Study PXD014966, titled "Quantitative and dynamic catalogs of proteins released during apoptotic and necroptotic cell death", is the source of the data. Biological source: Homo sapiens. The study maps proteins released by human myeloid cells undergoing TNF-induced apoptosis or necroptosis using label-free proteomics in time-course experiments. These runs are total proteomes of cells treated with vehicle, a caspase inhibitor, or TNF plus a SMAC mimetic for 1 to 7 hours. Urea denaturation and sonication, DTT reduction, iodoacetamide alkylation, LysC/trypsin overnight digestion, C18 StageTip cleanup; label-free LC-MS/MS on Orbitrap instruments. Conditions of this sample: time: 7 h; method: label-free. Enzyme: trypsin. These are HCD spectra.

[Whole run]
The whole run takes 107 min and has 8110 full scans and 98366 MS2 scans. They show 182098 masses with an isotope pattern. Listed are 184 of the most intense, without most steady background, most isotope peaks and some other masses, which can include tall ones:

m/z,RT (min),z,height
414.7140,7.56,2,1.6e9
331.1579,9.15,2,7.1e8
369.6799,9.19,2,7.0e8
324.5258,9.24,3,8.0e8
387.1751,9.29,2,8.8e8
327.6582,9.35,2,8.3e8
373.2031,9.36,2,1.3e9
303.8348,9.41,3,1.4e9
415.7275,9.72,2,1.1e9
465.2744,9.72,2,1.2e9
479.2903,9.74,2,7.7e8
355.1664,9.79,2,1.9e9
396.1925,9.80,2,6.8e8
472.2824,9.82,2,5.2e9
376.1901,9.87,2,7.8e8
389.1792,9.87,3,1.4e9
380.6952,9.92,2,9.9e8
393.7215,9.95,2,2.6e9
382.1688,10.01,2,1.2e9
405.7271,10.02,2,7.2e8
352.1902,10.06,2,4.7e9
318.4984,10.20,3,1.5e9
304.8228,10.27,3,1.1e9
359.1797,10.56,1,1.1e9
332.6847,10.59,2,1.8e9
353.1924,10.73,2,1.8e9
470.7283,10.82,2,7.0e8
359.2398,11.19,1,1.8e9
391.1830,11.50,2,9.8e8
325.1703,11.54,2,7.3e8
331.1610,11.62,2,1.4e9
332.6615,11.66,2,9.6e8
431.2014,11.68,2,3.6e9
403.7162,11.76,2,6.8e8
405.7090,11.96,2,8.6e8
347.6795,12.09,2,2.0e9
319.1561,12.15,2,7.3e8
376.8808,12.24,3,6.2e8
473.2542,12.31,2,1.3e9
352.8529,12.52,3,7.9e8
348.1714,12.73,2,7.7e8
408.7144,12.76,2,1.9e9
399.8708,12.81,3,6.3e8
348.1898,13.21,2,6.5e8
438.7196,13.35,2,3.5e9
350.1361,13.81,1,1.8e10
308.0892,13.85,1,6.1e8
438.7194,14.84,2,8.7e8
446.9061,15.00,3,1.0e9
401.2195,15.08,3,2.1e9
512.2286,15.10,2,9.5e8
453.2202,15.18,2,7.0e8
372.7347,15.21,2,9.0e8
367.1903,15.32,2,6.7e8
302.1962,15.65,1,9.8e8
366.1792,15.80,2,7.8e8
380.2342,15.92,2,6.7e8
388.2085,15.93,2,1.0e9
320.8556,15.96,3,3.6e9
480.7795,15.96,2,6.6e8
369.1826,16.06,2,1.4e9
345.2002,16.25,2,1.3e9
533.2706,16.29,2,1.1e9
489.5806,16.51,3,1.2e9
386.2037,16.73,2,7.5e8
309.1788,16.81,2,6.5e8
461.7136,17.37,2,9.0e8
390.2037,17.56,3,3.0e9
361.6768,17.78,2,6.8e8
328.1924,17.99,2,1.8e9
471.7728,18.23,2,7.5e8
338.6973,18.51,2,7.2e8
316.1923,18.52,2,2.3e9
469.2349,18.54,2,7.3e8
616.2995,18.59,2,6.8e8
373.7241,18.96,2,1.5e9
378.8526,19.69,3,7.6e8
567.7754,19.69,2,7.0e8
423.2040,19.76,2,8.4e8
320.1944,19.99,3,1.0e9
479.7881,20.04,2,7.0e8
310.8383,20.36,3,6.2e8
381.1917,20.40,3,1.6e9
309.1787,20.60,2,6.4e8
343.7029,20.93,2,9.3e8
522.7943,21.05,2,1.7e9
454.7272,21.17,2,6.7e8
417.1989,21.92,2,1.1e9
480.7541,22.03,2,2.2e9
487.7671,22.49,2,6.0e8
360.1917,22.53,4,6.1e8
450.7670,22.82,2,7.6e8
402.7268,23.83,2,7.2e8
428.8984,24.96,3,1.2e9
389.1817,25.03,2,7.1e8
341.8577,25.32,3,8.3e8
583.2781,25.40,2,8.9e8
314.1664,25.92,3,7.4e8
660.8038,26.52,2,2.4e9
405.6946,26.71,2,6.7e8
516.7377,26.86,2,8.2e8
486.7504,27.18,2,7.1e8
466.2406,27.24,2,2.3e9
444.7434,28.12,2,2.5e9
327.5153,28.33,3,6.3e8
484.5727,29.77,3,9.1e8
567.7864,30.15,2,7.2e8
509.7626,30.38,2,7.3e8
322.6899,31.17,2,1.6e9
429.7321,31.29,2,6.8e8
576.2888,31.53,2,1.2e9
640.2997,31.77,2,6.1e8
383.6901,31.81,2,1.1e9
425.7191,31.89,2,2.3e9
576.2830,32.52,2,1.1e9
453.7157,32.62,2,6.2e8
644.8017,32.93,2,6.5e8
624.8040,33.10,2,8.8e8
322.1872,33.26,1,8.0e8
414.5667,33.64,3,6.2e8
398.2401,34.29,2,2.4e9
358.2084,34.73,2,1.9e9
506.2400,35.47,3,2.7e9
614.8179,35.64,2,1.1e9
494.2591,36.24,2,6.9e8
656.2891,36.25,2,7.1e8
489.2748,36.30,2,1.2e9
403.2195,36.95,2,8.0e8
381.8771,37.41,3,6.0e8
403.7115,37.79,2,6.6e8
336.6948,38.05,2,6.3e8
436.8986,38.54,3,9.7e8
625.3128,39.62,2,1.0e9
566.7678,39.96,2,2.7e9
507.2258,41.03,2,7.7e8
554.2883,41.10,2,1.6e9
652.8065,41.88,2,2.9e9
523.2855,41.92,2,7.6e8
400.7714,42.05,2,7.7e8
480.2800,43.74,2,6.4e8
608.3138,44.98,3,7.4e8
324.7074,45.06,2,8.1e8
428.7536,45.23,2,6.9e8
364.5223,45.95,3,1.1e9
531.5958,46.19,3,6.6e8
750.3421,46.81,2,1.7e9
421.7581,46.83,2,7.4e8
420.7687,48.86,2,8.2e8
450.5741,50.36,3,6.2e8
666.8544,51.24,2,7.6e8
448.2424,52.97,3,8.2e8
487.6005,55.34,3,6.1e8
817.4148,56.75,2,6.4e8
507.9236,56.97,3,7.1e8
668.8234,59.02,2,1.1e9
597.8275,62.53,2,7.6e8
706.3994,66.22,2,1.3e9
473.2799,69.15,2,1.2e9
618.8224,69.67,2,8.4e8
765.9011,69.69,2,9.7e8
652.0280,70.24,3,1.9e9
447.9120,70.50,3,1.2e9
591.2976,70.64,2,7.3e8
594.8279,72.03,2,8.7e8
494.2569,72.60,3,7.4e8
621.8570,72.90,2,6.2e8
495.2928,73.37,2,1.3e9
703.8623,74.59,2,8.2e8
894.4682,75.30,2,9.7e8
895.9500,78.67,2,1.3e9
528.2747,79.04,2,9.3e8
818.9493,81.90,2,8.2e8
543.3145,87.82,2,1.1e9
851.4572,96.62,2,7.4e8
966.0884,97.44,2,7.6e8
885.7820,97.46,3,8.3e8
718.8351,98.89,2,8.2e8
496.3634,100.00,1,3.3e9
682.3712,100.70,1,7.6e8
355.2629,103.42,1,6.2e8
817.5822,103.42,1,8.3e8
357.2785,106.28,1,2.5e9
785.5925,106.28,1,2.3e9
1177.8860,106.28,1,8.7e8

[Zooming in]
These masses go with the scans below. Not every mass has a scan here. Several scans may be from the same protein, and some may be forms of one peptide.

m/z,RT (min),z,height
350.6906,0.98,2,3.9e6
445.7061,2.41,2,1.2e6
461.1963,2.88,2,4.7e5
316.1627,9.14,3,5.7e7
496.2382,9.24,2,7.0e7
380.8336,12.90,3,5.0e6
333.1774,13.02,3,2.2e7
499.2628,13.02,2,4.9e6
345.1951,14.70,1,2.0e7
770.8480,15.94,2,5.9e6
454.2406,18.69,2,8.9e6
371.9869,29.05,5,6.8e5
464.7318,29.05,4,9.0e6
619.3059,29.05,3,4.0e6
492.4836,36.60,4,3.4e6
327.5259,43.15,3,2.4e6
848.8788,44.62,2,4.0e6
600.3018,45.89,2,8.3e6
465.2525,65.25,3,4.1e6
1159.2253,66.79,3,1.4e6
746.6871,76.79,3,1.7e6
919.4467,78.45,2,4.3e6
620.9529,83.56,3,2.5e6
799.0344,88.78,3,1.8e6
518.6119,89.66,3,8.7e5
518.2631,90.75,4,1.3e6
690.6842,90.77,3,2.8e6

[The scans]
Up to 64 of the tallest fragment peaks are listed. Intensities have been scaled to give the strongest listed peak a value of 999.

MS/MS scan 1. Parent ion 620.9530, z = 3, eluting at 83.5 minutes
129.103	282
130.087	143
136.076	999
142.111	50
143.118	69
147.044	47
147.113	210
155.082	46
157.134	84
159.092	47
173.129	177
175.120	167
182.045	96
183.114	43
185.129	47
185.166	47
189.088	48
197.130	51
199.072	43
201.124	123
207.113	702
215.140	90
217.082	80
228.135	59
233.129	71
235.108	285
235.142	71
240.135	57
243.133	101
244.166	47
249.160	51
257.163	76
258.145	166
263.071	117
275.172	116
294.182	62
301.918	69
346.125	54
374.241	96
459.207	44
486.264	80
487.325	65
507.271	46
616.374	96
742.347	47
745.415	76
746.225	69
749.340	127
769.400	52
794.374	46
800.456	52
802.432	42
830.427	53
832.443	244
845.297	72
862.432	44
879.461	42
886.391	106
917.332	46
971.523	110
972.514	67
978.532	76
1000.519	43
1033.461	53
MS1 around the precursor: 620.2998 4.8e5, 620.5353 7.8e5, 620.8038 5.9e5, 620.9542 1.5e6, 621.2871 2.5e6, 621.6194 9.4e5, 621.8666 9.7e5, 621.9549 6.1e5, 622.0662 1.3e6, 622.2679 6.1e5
ID: AYLESEVAISEELVQK and an iron(III) ion in place of three protons (+52.911 Da), position not fixed by the fragments (0.90)
Protein: Reticulon-4 (RTN4, Q9NQC3)
Annotation: imm. Y = 136.076, a2 = 207.113, b2 = 235.108, y1-H2O = 129.103, y7 = 832.443, y1 = 147.113, int(IS-CO) = 173.129, y2-NH3 = 258.145, y1-NH3 = 130.087, int(IS) = 201.124, y2 = 275.172, int(EL) = 243.133, y5 = 616.374, y3 = 374.241, int(EL-CO) = 215.140, int(AI-CO) = 157.134, int(SE) = 217.082, y6 = 745.415, y2-H2O = 257.163, b7 = 845.297, b6 = 746.225, y4 = 487.325, int(VQ) = 228.135, int(SEE) = 346.125, int(SE-CO) = 189.088, y4^2 = 244.166, int(AI) = 185.129, int(ISEE) = 459.207, int(SE-H2O) = 199.072, int(IS-H2O) = 183.114

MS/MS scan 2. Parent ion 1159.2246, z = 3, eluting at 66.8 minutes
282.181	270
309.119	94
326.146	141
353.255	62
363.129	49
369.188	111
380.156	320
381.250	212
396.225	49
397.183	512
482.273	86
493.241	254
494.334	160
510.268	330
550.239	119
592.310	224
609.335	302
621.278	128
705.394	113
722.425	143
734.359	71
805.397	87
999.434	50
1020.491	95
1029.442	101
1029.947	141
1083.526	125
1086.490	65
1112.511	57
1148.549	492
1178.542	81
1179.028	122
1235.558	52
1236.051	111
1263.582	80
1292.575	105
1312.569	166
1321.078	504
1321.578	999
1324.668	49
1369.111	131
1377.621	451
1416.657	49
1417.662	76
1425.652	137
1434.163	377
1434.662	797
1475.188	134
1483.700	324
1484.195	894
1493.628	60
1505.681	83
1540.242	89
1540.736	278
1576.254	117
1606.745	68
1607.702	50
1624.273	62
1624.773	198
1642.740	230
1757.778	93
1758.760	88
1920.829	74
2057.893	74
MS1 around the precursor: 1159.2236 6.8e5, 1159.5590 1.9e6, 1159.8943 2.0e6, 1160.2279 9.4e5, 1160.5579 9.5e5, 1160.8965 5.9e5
ID: NNPAIVIIGNNGQIHYDHQNDGASQALASC[Carbamidomethyl]QR (0.99)
Protein: Protein ERGIC-53 (LMAN1, P49257)
Annotation: y24^2+i = 1321.578, y27^2+i = 1484.195, y26^2+i = 1434.662, b4 = 397.183, y24^2 = 1321.078, y11 = 1148.549, y13 = 1377.621, y26^2 = 1434.163, b5 = 510.268, y27^2 = 1483.700, b4-NH3 = 380.156, b6 = 609.335, y28^2+i = 1540.736, int(PAI) = 282.181, b5-NH3 = 493.241, y15 = 1642.740, b6-NH3 = 592.310, int(PAIV) = 381.250, y30^2+i = 1624.773, y24-NH3^2 = 1312.569, int(PAIVI) = 494.334, b7 = 722.425, y18^2+i = 1029.947, b3 = 326.146, y26-NH3^2 = 1425.652, y27-NH3^2 = 1475.188, y25-NH3^2 = 1369.111, y5 = 621.278, y4 = 550.239, b7-NH3 = 705.394, a4 = 369.188, y22^2+i = 1236.051, y23^2 = 1292.575, y18^2 = 1029.442, y9 = 1020.491, b3-NH3 = 309.119, y16 = 1757.778, y28^2 = 1540.242, y7 = 805.397, a5 = 482.273, y14 = 1505.681, y21^2 = 1178.542, y12 = 1263.582, y17 = 1920.829, y18 = 2057.893, y6 = 734.359, y30^2 = 1624.273, y22^2 = 1235.558, int(NPAI) = 396.225

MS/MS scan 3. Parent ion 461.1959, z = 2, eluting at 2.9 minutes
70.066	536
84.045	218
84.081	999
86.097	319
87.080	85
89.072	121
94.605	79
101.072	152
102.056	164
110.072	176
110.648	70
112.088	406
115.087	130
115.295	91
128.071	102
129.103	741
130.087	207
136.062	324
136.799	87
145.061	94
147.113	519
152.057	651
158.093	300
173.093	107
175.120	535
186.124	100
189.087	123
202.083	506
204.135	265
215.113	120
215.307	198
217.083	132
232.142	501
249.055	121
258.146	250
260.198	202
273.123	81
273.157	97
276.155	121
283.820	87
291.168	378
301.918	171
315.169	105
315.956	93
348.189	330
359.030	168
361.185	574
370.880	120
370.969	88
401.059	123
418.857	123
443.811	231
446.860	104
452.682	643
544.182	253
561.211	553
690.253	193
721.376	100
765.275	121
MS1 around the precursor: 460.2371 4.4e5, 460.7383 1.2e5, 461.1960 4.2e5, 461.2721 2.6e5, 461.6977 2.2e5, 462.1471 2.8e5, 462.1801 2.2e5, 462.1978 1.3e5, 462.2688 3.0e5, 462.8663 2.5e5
ID: REC[Carbamidomethyl]DEGR (0.95)
Protein: Cullin-1 (CUL1, Q13616)
Annotation: parent-NH3^2 = 452.682, y3 = 361.185, b4 = 561.211, y1 = 175.120, y2 = 232.142, imm. R-NH3 = 112.088, y1-NH3 = 158.093, b4-NH3 = 544.182, imm. E-H2O = 84.045, b5 = 690.253, imm. E = 102.056, y2-NH3 = 215.113

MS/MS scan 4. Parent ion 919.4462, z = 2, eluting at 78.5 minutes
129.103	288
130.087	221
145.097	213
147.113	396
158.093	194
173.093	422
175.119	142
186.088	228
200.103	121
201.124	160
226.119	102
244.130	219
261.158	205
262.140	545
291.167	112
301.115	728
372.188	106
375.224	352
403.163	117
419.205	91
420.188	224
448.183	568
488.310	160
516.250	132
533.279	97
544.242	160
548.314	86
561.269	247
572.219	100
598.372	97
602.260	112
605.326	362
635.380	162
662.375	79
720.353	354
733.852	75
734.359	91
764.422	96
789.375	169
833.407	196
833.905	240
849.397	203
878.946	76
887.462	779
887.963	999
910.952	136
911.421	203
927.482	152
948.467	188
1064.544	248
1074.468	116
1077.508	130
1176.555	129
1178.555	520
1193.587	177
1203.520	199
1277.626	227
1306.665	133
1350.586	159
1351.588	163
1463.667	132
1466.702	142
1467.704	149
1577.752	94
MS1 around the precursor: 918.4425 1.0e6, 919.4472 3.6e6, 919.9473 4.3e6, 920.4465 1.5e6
ID: TAAQC[Carbamidomethyl]LEHYEFLLDK (0.99)
Protein: Cell division cycle 5-like protein (CDC5L, Q99459)
Annotation: y2 = 262.140, b2 = 173.093, y1 = 147.113, y3 = 375.224, y1-H2O = 129.103, y8 = 1064.544, y13^2+i = 833.905, y1-NH3 = 130.087, b3 = 244.130, a2 = 145.097, b10 = 1203.520, y13^2 = 833.407, y9 = 1193.587, y12-NH3^2 = 789.375, b11+i = 1351.588, y5 = 635.380, y4 = 488.310, b11 = 1350.586, y7 = 927.482, y11+i = 1467.704, y11 = 1466.702, y10 = 1306.665, b12 = 1463.667, y9-NH3 = 1176.555, int(C[Carbamidomethyl]LE) = 403.163, b9 = 1074.468, b10^2 = 602.260, b4 = 372.188, b3-H2O = 226.119, y6 = 764.422, y11^2+i = 734.359, y11^2 = 733.852

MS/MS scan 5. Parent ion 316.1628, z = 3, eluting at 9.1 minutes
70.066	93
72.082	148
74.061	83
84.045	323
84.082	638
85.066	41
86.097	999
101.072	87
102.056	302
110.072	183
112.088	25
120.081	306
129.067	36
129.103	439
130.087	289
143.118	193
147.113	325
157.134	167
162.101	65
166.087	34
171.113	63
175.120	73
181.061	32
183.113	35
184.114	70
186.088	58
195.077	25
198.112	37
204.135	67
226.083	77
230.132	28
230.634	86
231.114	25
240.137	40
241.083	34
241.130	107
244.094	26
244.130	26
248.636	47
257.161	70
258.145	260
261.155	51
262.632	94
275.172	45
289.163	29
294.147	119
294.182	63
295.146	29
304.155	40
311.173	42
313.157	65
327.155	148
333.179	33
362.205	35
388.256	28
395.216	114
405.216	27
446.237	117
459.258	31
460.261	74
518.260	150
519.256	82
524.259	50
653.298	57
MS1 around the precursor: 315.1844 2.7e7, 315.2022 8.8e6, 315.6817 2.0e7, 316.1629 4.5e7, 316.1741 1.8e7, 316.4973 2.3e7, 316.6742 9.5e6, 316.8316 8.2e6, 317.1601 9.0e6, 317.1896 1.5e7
ID: TRHEEFK (0.95)
Protein: Nucleobindin-2 (NUCB2, P80303)
Annotation: imm. K-NH3 = 84.082, y1-H2O = 129.103, y1 = 147.113, imm. E-H2O = 84.045, imm. F = 120.081, imm. E = 102.056, y1-NH3 = 130.087, imm. H = 110.072, b5^2 = 327.155, b3 = 395.216, b2-NH3 = 241.130, b4^2 = 262.632, y1^2 = 74.061, y2 = 294.182, b5 = 653.298, b4 = 524.259, b3^2 = 198.112, y3-H2O = 405.216, imm. R-NH3 = 112.088

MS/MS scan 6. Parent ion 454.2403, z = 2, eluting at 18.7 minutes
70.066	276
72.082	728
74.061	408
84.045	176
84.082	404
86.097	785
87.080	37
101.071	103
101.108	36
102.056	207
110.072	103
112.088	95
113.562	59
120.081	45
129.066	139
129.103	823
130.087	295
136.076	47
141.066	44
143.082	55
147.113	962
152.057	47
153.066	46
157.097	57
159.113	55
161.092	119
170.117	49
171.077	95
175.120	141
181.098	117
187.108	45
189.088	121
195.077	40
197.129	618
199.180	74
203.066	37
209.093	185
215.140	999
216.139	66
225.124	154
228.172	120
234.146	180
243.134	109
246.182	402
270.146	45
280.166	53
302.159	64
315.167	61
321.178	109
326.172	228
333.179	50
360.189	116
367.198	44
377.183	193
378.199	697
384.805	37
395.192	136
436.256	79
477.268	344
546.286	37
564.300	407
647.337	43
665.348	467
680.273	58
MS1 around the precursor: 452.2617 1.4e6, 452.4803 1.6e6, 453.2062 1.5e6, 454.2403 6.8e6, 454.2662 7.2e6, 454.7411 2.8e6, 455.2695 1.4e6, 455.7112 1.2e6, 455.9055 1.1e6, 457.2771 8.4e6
ID: EITSVGSSK (0.99)
Protein: Translation initiation factor eIF2B subunit delta (EIF2B4, Q9UI10)
Annotation: a2 = 215.140, y1 = 147.113, y1-H2O = 129.103, imm. L/I = 86.097, imm. V = 72.082, y4 = 378.199, y7 = 665.348, imm. T = 74.061, y6 = 564.300, imm. K-NH3 = 84.082, y5 = 477.268, y1-NH3 = 130.087, b3-H2O = 326.172, a1 = 102.056, y2 = 234.146, imm. E-H2O = 84.045, b2-H2O = 225.124, int(TS) = 189.088, int(TS-CO) = 161.092, y4-H2O = 360.189, b2 = 243.134, y3 = 321.178, int(TS-H2O) = 171.077, int(VG) = 157.097, int(SV-CO) = 159.113, y7^2 = 333.179, int(SV) = 187.108, y7-H2O = 647.337, y6-H2O = 546.286, imm. K = 101.108

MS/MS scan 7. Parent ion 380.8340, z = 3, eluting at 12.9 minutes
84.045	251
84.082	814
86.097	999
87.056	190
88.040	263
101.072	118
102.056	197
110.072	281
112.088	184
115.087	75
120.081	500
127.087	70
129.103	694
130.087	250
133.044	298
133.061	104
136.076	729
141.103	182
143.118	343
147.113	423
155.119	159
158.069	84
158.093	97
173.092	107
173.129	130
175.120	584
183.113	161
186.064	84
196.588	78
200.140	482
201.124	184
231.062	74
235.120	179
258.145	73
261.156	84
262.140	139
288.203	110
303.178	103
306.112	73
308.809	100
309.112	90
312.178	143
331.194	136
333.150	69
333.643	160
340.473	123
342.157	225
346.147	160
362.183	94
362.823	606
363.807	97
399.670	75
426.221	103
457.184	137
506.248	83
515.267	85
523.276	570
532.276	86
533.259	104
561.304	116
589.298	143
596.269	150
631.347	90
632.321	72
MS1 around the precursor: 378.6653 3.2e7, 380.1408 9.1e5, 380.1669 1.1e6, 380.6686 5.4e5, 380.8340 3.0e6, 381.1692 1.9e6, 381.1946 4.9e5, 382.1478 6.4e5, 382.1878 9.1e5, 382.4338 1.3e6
ID: NIDDC[Carbamidomethyl]PNHR (0.99)
Protein: Neurogenic locus notch homolog protein 2 (NOTCH2, Q04721)
Annotation: imm. L/I = 86.097, y1 = 175.120, y4 = 523.276, a2 = 200.140, imm. C(cam) = 133.044, imm. H = 110.072, imm. D = 88.040, y5^2 = 342.157, a1 = 87.056, imm. R-NH3 = 112.088, y5-NH3^2 = 333.643, y2 = 312.178, y4^2 = 262.140, y7^2 = 457.184, y3 = 426.221, y1-NH3 = 158.093, y4-NH3 = 506.248, y6^2 = 399.670

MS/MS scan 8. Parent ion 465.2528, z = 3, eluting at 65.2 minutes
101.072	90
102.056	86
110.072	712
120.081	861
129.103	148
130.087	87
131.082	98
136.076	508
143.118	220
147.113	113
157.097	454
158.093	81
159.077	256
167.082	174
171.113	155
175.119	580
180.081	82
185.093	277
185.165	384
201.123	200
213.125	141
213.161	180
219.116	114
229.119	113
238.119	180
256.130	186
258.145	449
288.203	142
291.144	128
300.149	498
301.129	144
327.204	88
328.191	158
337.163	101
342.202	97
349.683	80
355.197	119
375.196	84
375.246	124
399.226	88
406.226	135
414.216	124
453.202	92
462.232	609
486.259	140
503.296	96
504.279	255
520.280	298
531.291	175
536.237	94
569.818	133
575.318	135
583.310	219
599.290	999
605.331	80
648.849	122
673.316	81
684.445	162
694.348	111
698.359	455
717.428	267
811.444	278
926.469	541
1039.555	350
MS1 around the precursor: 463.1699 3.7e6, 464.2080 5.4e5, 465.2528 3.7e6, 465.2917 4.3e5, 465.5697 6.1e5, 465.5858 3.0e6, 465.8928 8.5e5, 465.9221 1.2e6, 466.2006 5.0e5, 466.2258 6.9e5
ID: PSAVLDLVHSAER (0.99)
Protein: Cytoplasmic tRNA 2-thiolation protein 1 (CTU1, Q7Z7A3)
Annotation: y5 = 599.290, imm. H = 110.072, y4 = 462.232, y1 = 175.119, y8 = 926.469, y5^2 = 300.149, y6 = 698.359, a2 = 157.097, int(SAV) = 258.145, int(VL-CO) = 185.165, y9 = 1039.555, y9^2 = 520.280, y7 = 811.444, b2 = 185.093, int(SA) = 159.077, int(AV-CO) = 143.118, b6 = 583.310, int(LD-CO) = 201.123, b3 = 256.130, b3-H2O = 238.119, int(VL) = 213.161, b2-H2O = 167.082, int(AV) = 171.113, y7^2 = 406.226, y10^2 = 569.818, y5-H2O^2 = 291.144, y12^2 = 648.849, b4 = 355.197, int(LD) = 229.119, int(SA-CO) = 131.082, int(LDL) = 342.202, int(AVLD) = 399.226, a4 = 327.204, imm. E = 102.056, y3 = 375.196, y1-NH3 = 158.093, y11^2 = 605.331, y6^2 = 349.683

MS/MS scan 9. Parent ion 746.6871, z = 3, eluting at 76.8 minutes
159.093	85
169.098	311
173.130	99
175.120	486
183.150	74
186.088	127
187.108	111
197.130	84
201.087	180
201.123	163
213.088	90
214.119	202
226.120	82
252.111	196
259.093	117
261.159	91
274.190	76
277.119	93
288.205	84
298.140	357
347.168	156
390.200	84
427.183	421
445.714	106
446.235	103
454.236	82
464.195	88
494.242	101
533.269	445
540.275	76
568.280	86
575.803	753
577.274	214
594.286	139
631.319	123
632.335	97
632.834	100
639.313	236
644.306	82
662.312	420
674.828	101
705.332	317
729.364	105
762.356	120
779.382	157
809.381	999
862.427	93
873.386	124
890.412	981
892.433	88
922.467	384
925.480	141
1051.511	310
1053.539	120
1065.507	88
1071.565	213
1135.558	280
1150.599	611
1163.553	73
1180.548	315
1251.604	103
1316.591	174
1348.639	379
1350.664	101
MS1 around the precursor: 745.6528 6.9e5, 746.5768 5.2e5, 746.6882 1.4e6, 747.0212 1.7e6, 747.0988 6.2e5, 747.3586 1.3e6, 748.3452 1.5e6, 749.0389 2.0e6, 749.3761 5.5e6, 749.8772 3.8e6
ID: [Carbamidomethyl]-GHPDLQGQPAEEIFESVGDR (0.40) / GH[Carbamidomethyl]PDLQGQPAEEIFESVGDR (0.30)
Too few site-determining ions to place the modification firmly.
Protein: Protein ERGIC-53 (LMAN1, P49257), if the peptide is right
Annotation under the best match: y7 = 809.381, b8 = 890.412, y1 = 175.120, y5 = 533.269, int(PAEE) = 427.183, y6 = 662.312, y8 = 922.467, y12 = 1348.639, int(PAE) = 298.140, b6 = 705.332, y10 = 1180.548, int(PA) = 169.098, y9 = 1051.511, int(PDLQGQ) = 639.313, b5 = 577.274, b2 = 252.111, int(AE) = 201.087, b12 = 1316.591, y3 = 347.168, b11^2 = 594.286, int(QG) = 186.088, b8-NH3 = 873.386, b7 = 762.356, int(EE) = 259.093, int(SV) = 187.108, b8^2 = 445.714, y4 = 446.235, y11 = 1251.604, b9^2 = 494.242, y12^2 = 674.828, int(FE) = 277.119, int(IF) = 261.159, int(PD) = 213.088, b4 = 464.195, y6-H2O = 644.306, int(QP) = 226.120

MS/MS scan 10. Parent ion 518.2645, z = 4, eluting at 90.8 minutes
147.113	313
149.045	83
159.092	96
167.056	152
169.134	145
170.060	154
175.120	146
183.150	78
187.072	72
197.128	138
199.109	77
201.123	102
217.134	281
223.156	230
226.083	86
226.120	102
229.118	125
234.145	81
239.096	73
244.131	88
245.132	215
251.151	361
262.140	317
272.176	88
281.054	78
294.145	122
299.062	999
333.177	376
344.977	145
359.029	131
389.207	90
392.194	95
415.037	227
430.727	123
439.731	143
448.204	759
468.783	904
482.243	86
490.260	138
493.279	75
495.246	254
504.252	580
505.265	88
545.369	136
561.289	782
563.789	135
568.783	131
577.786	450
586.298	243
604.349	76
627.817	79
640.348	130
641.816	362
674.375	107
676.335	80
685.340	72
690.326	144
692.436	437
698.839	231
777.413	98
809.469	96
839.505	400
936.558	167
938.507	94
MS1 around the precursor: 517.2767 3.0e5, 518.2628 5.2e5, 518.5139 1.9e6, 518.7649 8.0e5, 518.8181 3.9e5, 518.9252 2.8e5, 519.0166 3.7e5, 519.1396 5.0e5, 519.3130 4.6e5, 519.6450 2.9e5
ID: HLEIFHTEFQNLLDADK (0.99)
Protein: Cullin-1 (CUL1, Q13616)
Annotation: y5 = 561.289, y4 = 448.204, b8^2 = 504.252, b9^2 = 577.786, y3 = 333.177, b10^2 = 641.816, b2 = 251.151, y2 = 262.140, y1 = 147.113, b8-H2O^2 = 495.246, b11^2 = 698.839, a2 = 223.156, b11-NH3^2 = 690.326, b7^2 = 439.731, b9-H2O^2 = 568.783, b5 = 640.348, int(LD) = 229.118, b7-H2O^2 = 430.727, y6 = 674.375, int(LD-CO) = 201.123, b6 = 777.413, b6^2 = 389.207, y2-H2O = 244.131, b4 = 493.279, int(DA) = 187.072

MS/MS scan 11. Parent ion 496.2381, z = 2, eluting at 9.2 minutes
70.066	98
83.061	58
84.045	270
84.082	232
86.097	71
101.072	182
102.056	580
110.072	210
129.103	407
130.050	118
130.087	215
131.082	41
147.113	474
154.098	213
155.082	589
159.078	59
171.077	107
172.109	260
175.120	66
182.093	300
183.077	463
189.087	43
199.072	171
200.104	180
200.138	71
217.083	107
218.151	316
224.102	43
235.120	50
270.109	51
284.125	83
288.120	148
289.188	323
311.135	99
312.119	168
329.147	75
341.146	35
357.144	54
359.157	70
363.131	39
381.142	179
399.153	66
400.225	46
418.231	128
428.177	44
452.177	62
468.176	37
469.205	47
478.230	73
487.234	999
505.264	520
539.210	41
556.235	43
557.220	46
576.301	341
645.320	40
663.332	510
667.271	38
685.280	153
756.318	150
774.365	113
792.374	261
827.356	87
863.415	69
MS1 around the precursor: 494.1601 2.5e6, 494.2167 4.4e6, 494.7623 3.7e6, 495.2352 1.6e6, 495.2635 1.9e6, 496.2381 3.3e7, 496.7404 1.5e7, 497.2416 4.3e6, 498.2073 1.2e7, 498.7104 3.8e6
ID: QAESASEAAK (0.99)
Protein: B-cell receptor-associated protein 31 (BCAP31, P51572)
Annotation: parent-H2O^2 = 487.234, imm. E = 102.056, y5 = 505.264, y7 = 663.332, y1 = 147.113, b2-NH3 = 183.077, y1-H2O = 129.103, y6 = 576.301, y3 = 289.188, y2 = 218.151, b2-H2O = 182.093, imm. E-H2O = 84.045, y8 = 792.374, a2 = 172.109, imm. K-NH3 = 84.082, y1-NH3 = 130.087, a1 = 101.072, b2 = 200.104, int(ES-H2O) = 199.072, b3-NH3 = 312.119, b7-H2O = 685.280, b8-H2O = 756.318, int(AES) = 288.120, y4 = 418.231, y8-H2O = 774.365, int(ES) = 217.083, b3-H2O = 311.135, b9-H2O = 827.356, b3 = 329.147, y2-H2O = 200.138, int(AESA) = 359.157, y9 = 863.415, b4-NH3 = 399.153, int(SA) = 159.078, int(AES-H2O) = 270.109, b5-H2O = 469.205, b6-NH3 = 557.220, int(ES-CO) = 189.087, b6-H2O = 556.235, int(SA-CO) = 131.082, y7-H2O = 645.320

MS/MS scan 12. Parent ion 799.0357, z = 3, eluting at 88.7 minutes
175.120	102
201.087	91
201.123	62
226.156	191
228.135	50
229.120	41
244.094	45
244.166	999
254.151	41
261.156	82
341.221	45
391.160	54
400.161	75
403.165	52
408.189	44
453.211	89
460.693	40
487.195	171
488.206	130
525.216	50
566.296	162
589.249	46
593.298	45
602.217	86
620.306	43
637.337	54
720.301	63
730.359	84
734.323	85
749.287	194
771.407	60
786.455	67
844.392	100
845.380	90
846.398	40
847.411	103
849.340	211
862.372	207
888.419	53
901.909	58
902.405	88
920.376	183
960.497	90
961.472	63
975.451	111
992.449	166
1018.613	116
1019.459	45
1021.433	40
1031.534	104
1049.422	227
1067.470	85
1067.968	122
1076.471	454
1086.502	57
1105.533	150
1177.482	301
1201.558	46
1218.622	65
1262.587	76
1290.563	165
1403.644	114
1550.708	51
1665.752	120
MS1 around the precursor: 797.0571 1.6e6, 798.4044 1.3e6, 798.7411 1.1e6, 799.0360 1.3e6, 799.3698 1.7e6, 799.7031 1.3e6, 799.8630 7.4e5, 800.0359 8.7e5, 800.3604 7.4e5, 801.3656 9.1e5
ID: SREDMTEAEQIIFDHFSDPK (0.99)
Protein: Proteasome activator complex subunit 4 (PSME4, Q14997)
Annotation: y2 = 244.166, b18^2 = 1076.471, b10 = 1177.482, b9 = 1049.422, b7 = 849.340, y2-H2O = 226.156, b8 = 920.376, int(DHFS) = 487.195, y8 = 992.449, b11 = 1290.563, y9 = 1105.533, b4 = 488.206, b18-NH3^2 = 1067.968, b14 = 1665.752, b12 = 1403.644, b16^2 = 975.451, int(EA) = 201.087, y7 = 845.380, b15^2+i = 902.405, b5-NH3 = 602.217, b18-H2O^2 = 1067.470, y6 = 730.359, int(FDH) = 400.161, y10 = 1218.622, b6 = 720.301, b15^2 = 901.909, b13 = 1550.708, b9^2 = 525.216, b10^2 = 589.249, y5 = 593.298, a9 = 1021.433, b8^2 = 460.693

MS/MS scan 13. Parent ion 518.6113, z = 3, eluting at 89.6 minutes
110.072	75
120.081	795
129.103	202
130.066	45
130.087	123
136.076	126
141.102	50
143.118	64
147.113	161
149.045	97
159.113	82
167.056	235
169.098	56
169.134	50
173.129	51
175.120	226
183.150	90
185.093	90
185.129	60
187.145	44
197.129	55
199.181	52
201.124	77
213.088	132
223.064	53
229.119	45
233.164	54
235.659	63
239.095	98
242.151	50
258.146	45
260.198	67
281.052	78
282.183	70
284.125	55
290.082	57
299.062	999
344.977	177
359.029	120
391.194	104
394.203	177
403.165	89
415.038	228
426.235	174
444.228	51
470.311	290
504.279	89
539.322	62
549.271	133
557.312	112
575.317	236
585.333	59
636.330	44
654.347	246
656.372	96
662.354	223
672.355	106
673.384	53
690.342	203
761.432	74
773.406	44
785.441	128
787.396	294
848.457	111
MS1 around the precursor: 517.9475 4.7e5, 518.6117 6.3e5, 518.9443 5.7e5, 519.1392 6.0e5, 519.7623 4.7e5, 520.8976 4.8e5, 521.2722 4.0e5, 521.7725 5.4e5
ID: PSLQIDIPDALSER (0.99)
Protein: Sorting nexin-5 (SNX5, Q9Y5X3)
Annotation: y7 = 787.396, b6 = 654.347, y5 = 575.317, y1 = 175.120, y6 = 690.342, y7^2 = 394.203, b4 = 426.235, y5-H2O = 557.312, y3 = 391.194, b2 = 185.093, y4 = 504.279, b5 = 539.322, int(PDA) = 284.125

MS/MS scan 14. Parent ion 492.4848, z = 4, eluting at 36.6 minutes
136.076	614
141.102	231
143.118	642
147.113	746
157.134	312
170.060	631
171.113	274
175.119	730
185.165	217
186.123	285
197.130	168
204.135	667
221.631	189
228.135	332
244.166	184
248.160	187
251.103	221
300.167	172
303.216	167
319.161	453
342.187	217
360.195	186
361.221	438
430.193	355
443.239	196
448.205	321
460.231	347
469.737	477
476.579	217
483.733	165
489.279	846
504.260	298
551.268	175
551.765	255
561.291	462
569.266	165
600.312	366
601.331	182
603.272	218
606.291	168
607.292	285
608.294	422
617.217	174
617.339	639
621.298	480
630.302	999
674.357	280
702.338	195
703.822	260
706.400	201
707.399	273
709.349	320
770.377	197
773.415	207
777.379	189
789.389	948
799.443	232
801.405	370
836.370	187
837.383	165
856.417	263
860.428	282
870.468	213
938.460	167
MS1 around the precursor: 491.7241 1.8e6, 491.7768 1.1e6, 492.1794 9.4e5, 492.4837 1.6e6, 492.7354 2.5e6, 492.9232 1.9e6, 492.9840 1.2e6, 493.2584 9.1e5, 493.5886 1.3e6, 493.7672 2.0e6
ID: RGQTC[Carbamidomethyl]VVHYTGM[Oxidation]LEDGK (0.99)
Protein: Peptidyl-prolyl cis-trans isomerase FKBP1A (FKBP1A, P62942)
Annotation: b11^2 = 630.302, y1 = 147.113, y2 = 204.135, imm. Y = 136.076, b11-H2O^2 = 621.298, b8^2 = 469.737, y5 = 561.291, y3 = 319.161, b7 = 801.405, y4-H2O = 430.193, y4 = 448.205, y2-H2O = 186.123, b12^2 = 703.822, b5 = 603.272, b3 = 342.187, a7 = 773.415, b4 = 443.239, b6 = 702.338, b9^2 = 551.268, b8 = 938.460

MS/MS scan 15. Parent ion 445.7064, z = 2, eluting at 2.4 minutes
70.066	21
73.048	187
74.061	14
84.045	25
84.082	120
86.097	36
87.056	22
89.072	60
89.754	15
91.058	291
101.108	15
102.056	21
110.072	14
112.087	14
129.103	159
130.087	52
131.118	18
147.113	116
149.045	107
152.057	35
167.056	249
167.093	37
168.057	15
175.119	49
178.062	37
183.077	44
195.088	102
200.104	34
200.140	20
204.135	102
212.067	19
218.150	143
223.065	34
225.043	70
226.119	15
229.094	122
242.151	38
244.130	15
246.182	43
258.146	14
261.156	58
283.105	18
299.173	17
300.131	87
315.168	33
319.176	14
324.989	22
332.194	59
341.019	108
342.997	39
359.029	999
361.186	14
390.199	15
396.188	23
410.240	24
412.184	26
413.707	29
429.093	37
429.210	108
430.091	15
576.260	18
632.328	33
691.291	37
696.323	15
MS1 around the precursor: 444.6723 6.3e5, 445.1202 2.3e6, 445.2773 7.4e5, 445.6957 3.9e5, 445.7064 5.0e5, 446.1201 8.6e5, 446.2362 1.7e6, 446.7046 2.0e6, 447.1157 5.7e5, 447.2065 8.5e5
ID: GHM[Oxidation]TTEAK (0.90)
Protein: Cell division cycle 5-like protein (CDC5L, Q99459)
Annotation: y1-H2O = 129.103, y2 = 218.150, imm. K-NH3 = 84.082, y1 = 147.113, b2 = 195.088, y1-NH3 = 130.087, a2 = 167.093, y6-CH4SO = 632.328, parent-CH4SO^2 = 413.707, imm. E-H2O = 84.045, imm. E = 102.056, y2-H2O = 200.140, imm. K = 101.108, y6 = 696.323, imm. T = 74.061, imm. H = 110.072

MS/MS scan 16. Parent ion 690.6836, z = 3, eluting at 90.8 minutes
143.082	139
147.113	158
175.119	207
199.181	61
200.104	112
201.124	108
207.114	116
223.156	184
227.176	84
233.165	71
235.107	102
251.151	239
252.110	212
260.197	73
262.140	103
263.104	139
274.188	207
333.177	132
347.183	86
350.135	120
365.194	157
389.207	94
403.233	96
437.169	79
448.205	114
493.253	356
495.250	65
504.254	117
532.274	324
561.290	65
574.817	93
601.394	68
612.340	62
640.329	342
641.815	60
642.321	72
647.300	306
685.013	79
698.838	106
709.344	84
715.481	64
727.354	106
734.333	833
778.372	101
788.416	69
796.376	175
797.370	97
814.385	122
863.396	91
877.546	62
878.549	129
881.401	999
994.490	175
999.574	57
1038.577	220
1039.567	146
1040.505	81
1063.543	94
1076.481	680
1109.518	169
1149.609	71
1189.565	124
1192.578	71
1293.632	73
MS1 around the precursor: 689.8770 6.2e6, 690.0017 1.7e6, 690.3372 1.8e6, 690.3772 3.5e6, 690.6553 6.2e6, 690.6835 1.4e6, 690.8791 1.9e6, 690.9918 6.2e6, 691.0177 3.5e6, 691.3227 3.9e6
Same neutral mass as scan 10, in a different charge state and at about the same time. The peaks in common include that scan's b8^2, b10^2, b11^2, y1, y2, y3, y4 and y5.
ID: HLEIFHTEFQNLLDADK (0.99)
Protein: Cullin-1 (CUL1, Q13616)
Annotation: y9^2 = 532.274, b2 = 251.151, a2 = 223.156, y1 = 147.113, y3 = 333.177, b8^2 = 504.254, y4 = 448.205, b11^2 = 698.838, y2 = 262.140, y9 = 1063.543, b6^2 = 389.207, parent-NH3^3 = 685.013, y11 = 1293.632, b10^2+i = 642.321, y10 = 1192.578, y7 = 788.416, b8-H2O^2 = 495.250, y5 = 561.290, b10^2 = 641.815
Likely co-fragmented peptide: HNIQFSSFDIFSDEEVR [z=3] - y1 = 175.119, b2 = 252.110, y2 = 274.188, b3 = 365.194, y3 = 403.233, b4 = 493.253, y5 = 647.300, b6 = 727.354, y6 = 734.333, b7 = 814.385, y7 = 881.401, y8 = 994.490, b9 = 1076.481, y9 = 1109.518, b10 = 1189.565

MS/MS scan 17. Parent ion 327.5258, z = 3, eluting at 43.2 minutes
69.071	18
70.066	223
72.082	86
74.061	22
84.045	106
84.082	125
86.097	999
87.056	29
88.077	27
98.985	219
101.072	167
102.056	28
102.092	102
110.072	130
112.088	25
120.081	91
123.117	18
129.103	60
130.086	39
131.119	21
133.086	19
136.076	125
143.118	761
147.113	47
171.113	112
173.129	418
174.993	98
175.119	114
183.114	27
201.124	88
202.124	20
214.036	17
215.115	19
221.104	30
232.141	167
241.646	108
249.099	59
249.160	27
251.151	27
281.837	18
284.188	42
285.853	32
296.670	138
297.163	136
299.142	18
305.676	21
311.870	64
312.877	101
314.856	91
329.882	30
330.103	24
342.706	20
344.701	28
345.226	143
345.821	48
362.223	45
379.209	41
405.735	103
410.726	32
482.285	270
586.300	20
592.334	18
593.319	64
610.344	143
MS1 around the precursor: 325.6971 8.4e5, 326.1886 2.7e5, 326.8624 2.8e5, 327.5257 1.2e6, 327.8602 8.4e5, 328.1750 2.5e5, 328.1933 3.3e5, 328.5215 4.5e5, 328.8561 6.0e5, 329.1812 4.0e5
ID: GLSLQHIGR (0.99)
Protein: ERI1 exoribonuclease 3 (ERI3, O43414)
Annotation: imm. L/I = 86.097, a2 = 143.118, int(LS-CO) = 173.129, y4 = 482.285, imm. Q = 101.072, y2 = 232.141, y5 = 610.344, y3 = 345.226, y5-NH3^2 = 297.163, imm. H = 110.072, y1 = 175.119, b2 = 171.113, y4^2 = 241.646, imm. Q-NH3 = 84.045, y7^2 = 405.735, int(LS) = 201.124, y5-NH3 = 593.319, int(LQH) = 379.209, int(LS-H2O) = 183.114, int(HI) = 251.151, imm. R-NH3 = 112.088, y5^2 = 305.676, y2-NH3 = 215.115

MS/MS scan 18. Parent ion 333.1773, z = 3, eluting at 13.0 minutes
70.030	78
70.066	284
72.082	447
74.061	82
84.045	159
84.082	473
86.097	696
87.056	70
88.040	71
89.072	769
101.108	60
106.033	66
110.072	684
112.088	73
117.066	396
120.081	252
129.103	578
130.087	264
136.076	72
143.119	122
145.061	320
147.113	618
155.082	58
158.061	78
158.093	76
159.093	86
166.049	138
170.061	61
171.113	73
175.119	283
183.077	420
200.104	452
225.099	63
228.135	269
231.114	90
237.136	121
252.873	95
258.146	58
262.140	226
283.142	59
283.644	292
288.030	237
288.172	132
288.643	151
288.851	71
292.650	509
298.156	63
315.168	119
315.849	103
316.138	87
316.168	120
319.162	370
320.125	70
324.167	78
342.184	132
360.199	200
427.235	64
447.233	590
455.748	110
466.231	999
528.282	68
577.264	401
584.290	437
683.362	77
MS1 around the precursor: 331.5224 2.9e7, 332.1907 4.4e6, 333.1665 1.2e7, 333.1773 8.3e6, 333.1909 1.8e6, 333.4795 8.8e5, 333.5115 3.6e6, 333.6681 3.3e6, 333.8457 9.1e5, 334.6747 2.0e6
ID: SGGLVHSGGAR (0.90)
Protein: PML-RARA-regulated adapter molecule 1 (PRAM1, Q96QH2)
Annotation: imm. L/I = 86.097, imm. H = 110.072, y5 = 447.233, y6^2 = 292.650, imm. V = 72.082, y6 = 584.290, a2 = 117.066, b2 = 145.061, y6-H2O^2 = 283.644, y1 = 175.119, int(GGL) = 228.135, y4 = 360.199, y7^2 = 342.184, b4 = 315.168, y10^2 = 455.748, int(VHS) = 324.167, y7 = 683.362, y1-NH3 = 158.093, imm. R-NH3 = 112.088, y9^2 = 427.235

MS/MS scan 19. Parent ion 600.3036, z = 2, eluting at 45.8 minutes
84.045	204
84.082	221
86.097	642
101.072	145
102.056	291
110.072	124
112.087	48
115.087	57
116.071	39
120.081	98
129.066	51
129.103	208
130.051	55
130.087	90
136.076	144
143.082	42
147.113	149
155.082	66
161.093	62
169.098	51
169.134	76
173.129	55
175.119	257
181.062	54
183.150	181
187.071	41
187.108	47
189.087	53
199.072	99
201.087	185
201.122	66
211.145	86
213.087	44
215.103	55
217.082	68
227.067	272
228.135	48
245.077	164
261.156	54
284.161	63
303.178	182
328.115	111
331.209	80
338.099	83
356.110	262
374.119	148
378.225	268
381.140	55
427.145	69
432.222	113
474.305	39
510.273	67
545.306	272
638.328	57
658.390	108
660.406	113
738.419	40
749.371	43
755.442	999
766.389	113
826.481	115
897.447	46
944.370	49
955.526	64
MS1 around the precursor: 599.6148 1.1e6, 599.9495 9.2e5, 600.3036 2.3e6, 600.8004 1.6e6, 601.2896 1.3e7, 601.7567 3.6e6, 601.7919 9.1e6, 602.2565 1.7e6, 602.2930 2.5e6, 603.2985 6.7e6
ID: EDEAPILEQR (0.90)
Protein: Zinc finger MYM-type protein 3 (ZMYM3, Q14202)
Annotation: y6 = 755.442, imm. L/I = 86.097, a1 = 102.056, y4 = 545.306, b2-H2O = 227.067, y6^2 = 378.225, b3-H2O = 356.110, y1 = 175.119, imm. E-H2O = 84.045, int(EA) = 201.087, y2 = 303.178, int(PI-CO) = 183.150, b2 = 245.077, b3 = 374.119, imm. Q = 101.072, y7 = 826.481, y3 = 432.222, y5 = 658.390, int(PI) = 211.145, b4-H2O = 427.145, a2 = 217.082, y8 = 955.526, int(AP) = 169.098, imm. R-NH3 = 112.087, y6-NH3 = 738.419

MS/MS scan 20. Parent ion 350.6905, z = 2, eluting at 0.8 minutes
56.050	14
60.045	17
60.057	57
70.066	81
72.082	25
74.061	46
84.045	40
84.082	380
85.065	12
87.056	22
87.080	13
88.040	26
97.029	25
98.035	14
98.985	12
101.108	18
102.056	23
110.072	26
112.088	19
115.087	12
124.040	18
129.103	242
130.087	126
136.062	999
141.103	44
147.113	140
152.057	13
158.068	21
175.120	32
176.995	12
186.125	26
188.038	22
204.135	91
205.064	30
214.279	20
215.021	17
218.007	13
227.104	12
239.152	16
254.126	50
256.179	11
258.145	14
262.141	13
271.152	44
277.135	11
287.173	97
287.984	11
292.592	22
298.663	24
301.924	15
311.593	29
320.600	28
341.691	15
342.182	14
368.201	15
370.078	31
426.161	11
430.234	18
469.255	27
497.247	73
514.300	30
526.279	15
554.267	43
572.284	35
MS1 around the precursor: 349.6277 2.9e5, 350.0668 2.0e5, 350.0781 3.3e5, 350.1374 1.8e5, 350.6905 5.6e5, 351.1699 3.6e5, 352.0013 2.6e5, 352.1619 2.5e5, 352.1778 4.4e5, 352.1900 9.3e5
ID: RGGPEGK (0.90)
Protein: Serine/arginine repetitive matrix protein 3 (SRRM3, A6NNA2)
Annotation: imm. K-NH3 = 84.082, y1-H2O = 129.103, y1 = 147.113, y1-NH3 = 130.087, y2 = 204.135, imm. P = 70.066, b5 = 497.247, b3-NH3 = 254.126, b3 = 271.152, b6 = 554.267, imm. E-H2O = 84.045, a5 = 469.255, y2-H2O = 186.125, imm. E = 102.056, imm. R-NH3 = 112.088, imm. K = 101.108, y4 = 430.234, a6 = 526.279, b4 = 368.201, parent-H2O^2 = 341.691, parent-NH3^2 = 342.182

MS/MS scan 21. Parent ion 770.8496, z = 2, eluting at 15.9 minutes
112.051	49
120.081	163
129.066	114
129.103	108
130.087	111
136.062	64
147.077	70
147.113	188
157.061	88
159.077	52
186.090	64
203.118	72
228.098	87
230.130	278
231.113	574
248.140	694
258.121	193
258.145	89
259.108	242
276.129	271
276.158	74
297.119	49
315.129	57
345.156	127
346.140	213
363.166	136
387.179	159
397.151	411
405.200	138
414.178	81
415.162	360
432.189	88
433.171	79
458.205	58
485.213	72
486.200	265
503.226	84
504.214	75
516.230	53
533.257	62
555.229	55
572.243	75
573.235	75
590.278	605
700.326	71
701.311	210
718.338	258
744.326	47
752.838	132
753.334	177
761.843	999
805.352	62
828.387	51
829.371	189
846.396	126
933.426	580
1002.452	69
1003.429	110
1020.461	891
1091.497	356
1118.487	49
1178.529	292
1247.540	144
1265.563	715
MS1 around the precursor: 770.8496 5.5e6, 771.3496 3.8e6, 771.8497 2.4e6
ID: QFSSASSQQGQEEK (0.99)
Protein: Translation initiation factor eIF2B subunit gamma (EIF2B3, Q9NR50)
Annotation: parent-H2O^2 = 761.843, y9 = 1020.461, a2 = 248.140, y5 = 590.278, y8 = 933.426, y10 = 1091.497, y11 = 1178.529, y6 = 718.338, b2-NH3 = 259.108, b3-NH3 = 346.140, y6-NH3 = 701.311, b2-H2O = 258.121, y7-NH3 = 829.371, y1 = 147.113, imm. F = 120.081, b12-H2O = 1247.540, y3 = 405.200, b3 = 363.166, b3-H2O = 345.156, y7 = 846.396, y1-NH3 = 130.087, y9-NH3 = 1003.429, y1-H2O = 129.103, y2-H2O = 258.145, b4-H2O = 432.189, b5-H2O = 503.226, b4-NH3 = 433.171, b5-NH3 = 504.214, y2 = 276.158, y6-H2O = 700.326, y9-H2O = 1002.452, y4 = 533.257, b8-H2O = 805.352, int(GQE) = 315.129, y4-NH3 = 516.230, int(SA) = 159.077, y7-H2O = 828.387, int(GQE-H2O) = 297.119, b11-H2O = 1118.487

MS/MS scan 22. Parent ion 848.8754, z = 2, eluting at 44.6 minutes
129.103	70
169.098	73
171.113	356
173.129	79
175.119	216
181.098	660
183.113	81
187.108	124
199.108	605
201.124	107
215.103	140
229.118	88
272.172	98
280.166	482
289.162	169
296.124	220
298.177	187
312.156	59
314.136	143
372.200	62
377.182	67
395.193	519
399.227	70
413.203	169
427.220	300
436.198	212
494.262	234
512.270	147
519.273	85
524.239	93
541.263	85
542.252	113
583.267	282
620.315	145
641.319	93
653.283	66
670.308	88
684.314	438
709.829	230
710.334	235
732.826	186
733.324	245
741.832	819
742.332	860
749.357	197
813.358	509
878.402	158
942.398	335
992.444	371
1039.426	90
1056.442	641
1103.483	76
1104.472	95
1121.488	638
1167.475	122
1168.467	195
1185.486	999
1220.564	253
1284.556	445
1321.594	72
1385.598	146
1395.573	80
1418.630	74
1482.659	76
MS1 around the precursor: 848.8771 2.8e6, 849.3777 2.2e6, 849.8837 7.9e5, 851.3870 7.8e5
ID: VDPTVENEETFM[Oxidation]NR (0.99)
Protein: Mortality factor 4-like protein 1 (MORF4L1, Q9UBU8)
Annotation: y9 = 1185.486, y12^2+i = 742.332, y12^2 = 741.832, int(PT-H2O) = 181.098, y8 = 1056.442, y9-CH4SO = 1121.488, int(PT) = 199.108, b4-H2O = 395.193, y6 = 813.358, int(PTV-H2O) = 280.166, y10 = 1284.556, y5 = 684.314, y8-CH4SO = 992.444, int(PT-CO) = 171.113, y7 = 942.398, int(PTVE) = 427.220, y4 = 583.267, y10-CH4SO = 1220.564, y12-NH3^2 = 733.324, y12-CH4SO^2+i = 710.334, b5-H2O = 494.262, y12-CH4SO^2 = 709.829, int(DPT-H2O) = 296.124, y1 = 175.119, y3 = 436.198, y6-CH4SO = 749.357, y9-NH3 = 1168.467, int(PTV) = 298.177, y12-H2O^2 = 732.826, y2 = 289.162, b4 = 413.203, y7-CH4SO = 878.402, b5 = 512.270, y11 = 1385.598, y5-CH4SO = 620.315, int(DPT) = 314.136, b2 = 215.103, a2 = 187.108, y9-H2O = 1167.475, int(TV) = 201.124, b6 = 641.319, y8-NH3 = 1039.426, int(PTVENE) = 670.308, int(VE) = 229.118, int(PTVEN) = 541.263, int(TV-H2O) = 183.113, int(TV-CO) = 173.129, y12 = 1482.659, y3-CH4SO = 372.200, b3 = 312.156

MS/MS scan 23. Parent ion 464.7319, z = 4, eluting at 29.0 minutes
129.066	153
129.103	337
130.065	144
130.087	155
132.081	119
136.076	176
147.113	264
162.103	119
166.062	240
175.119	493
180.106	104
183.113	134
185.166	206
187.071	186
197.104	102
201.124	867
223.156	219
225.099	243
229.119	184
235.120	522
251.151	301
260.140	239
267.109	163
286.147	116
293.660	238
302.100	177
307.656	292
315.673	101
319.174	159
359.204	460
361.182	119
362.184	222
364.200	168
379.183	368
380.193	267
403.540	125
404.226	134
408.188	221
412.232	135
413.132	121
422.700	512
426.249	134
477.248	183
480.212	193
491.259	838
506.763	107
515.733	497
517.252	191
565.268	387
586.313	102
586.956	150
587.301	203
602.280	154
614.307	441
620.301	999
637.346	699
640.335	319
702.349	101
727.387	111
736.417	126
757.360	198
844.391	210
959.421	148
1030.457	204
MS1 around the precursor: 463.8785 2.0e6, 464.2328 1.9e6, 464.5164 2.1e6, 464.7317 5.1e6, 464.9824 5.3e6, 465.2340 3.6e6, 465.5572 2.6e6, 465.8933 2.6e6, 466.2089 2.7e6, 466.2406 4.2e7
ID: PHLEHLVADSHESTQR (0.99)
Protein: Proteasome activator complex subunit 4 (PSME4, Q14997)
Annotation: y5 = 620.301, y4 = 491.259, b2 = 235.120, y7^2 = 422.700, y9^2 = 515.733, y1 = 175.119, b5 = 614.307, y10^2 = 565.268, y6^2 = 379.183, int(HL) = 251.151, b5^2 = 307.656, int(HLE) = 380.193, int(SH) = 225.099, int(HLE-H2O) = 362.184, int(HL-CO) = 223.156, y7 = 844.391, y9 = 1030.457, y6 = 757.360, y8^2 = 480.212, int(HLEH) = 517.252, int(AD) = 187.071, b4 = 477.248, b6^2 = 364.200, int(EH) = 267.109, y15^3 = 586.956, y8 = 959.421, y3 = 404.226, b6 = 727.387, b9^2 = 506.763, int(SH-CO) = 197.104, a5 = 586.313

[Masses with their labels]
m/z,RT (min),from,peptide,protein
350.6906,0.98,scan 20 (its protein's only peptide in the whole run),RGGPEGK,SRRM3 (rests on one peptide)
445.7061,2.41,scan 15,GHM[Oxidation]TTEAK,CDC5L
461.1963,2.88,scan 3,REC[Carbamidomethyl]DEGR,CUL1
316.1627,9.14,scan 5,TRHEEFK,NUCB2
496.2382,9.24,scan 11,QAESASEAAK,BCAP31
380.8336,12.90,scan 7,NIDDC[Carbamidomethyl]PNHR,NOTCH2
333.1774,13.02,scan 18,SGGLVHSGGAR,PRAM1
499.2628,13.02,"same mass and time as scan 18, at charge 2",SGGLVHSGGAR,PRAM1
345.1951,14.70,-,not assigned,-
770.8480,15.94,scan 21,QFSSASSQQGQEEK,EIF2B3
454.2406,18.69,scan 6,EITSVGSSK,EIF2B4
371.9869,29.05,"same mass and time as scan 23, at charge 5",PHLEHLVADSHESTQR,PSME4
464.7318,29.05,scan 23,PHLEHLVADSHESTQR,PSME4
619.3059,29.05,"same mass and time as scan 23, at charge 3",PHLEHLVADSHESTQR,PSME4
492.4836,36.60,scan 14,RGQTC[Carbamidomethyl]VVHYTGM[Oxidation]LEDGK,FKBP1A
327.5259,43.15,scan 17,GLSLQHIGR,ERI3
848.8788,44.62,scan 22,VDPTVENEETFM[Oxidation]NR,MORF4L1
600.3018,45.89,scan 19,EDEAPILEQR,ZMYM3
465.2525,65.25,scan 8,PSAVLDLVHSAER,CTU1
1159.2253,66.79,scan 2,NNPAIVIIGNNGQIHYDHQNDGASQALASC[Carbamidomethyl]QR,LMAN1
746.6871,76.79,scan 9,[Carbamidomethyl]-GHPDLQGQPAEEIFESVGDR (only a guess),"LMAN1, if the peptide is right"
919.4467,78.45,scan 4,TAAQC[Carbamidomethyl]LEHYEFLLDK,CDC5L
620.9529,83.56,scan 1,"AYLESEVAISEELVQK and an iron(III) ion in place of three protons (+52.911 Da), position not fixed by the fragments",RTN4
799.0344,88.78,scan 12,SREDMTEAEQIIFDHFSDPK,PSME4
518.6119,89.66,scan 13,PSLQIDIPDALSER,SNX5
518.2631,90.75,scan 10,HLEIFHTEFQNLLDADK,CUL1
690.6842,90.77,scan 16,HLEIFHTEFQNLLDADK,CUL1

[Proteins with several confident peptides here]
- Scans 3, 10 and 16: 2 peptides of Cullin-1 (CUL1, Q13616). These scans cover residues 147-153 and 299-315 of its 776 residues.
- Scans 4 and 15: 2 peptides of Cell division cycle 5-like protein (CDC5L, Q99459). These scans cover residues 92-106 and 701-708 of its 802 residues.
- Scans 12 and 23: 2 peptides of Proteasome activator complex subunit 4 (PSME4, Q14997). These scans cover residues 1298-1317 and 1362-1377 of its 1843 residues.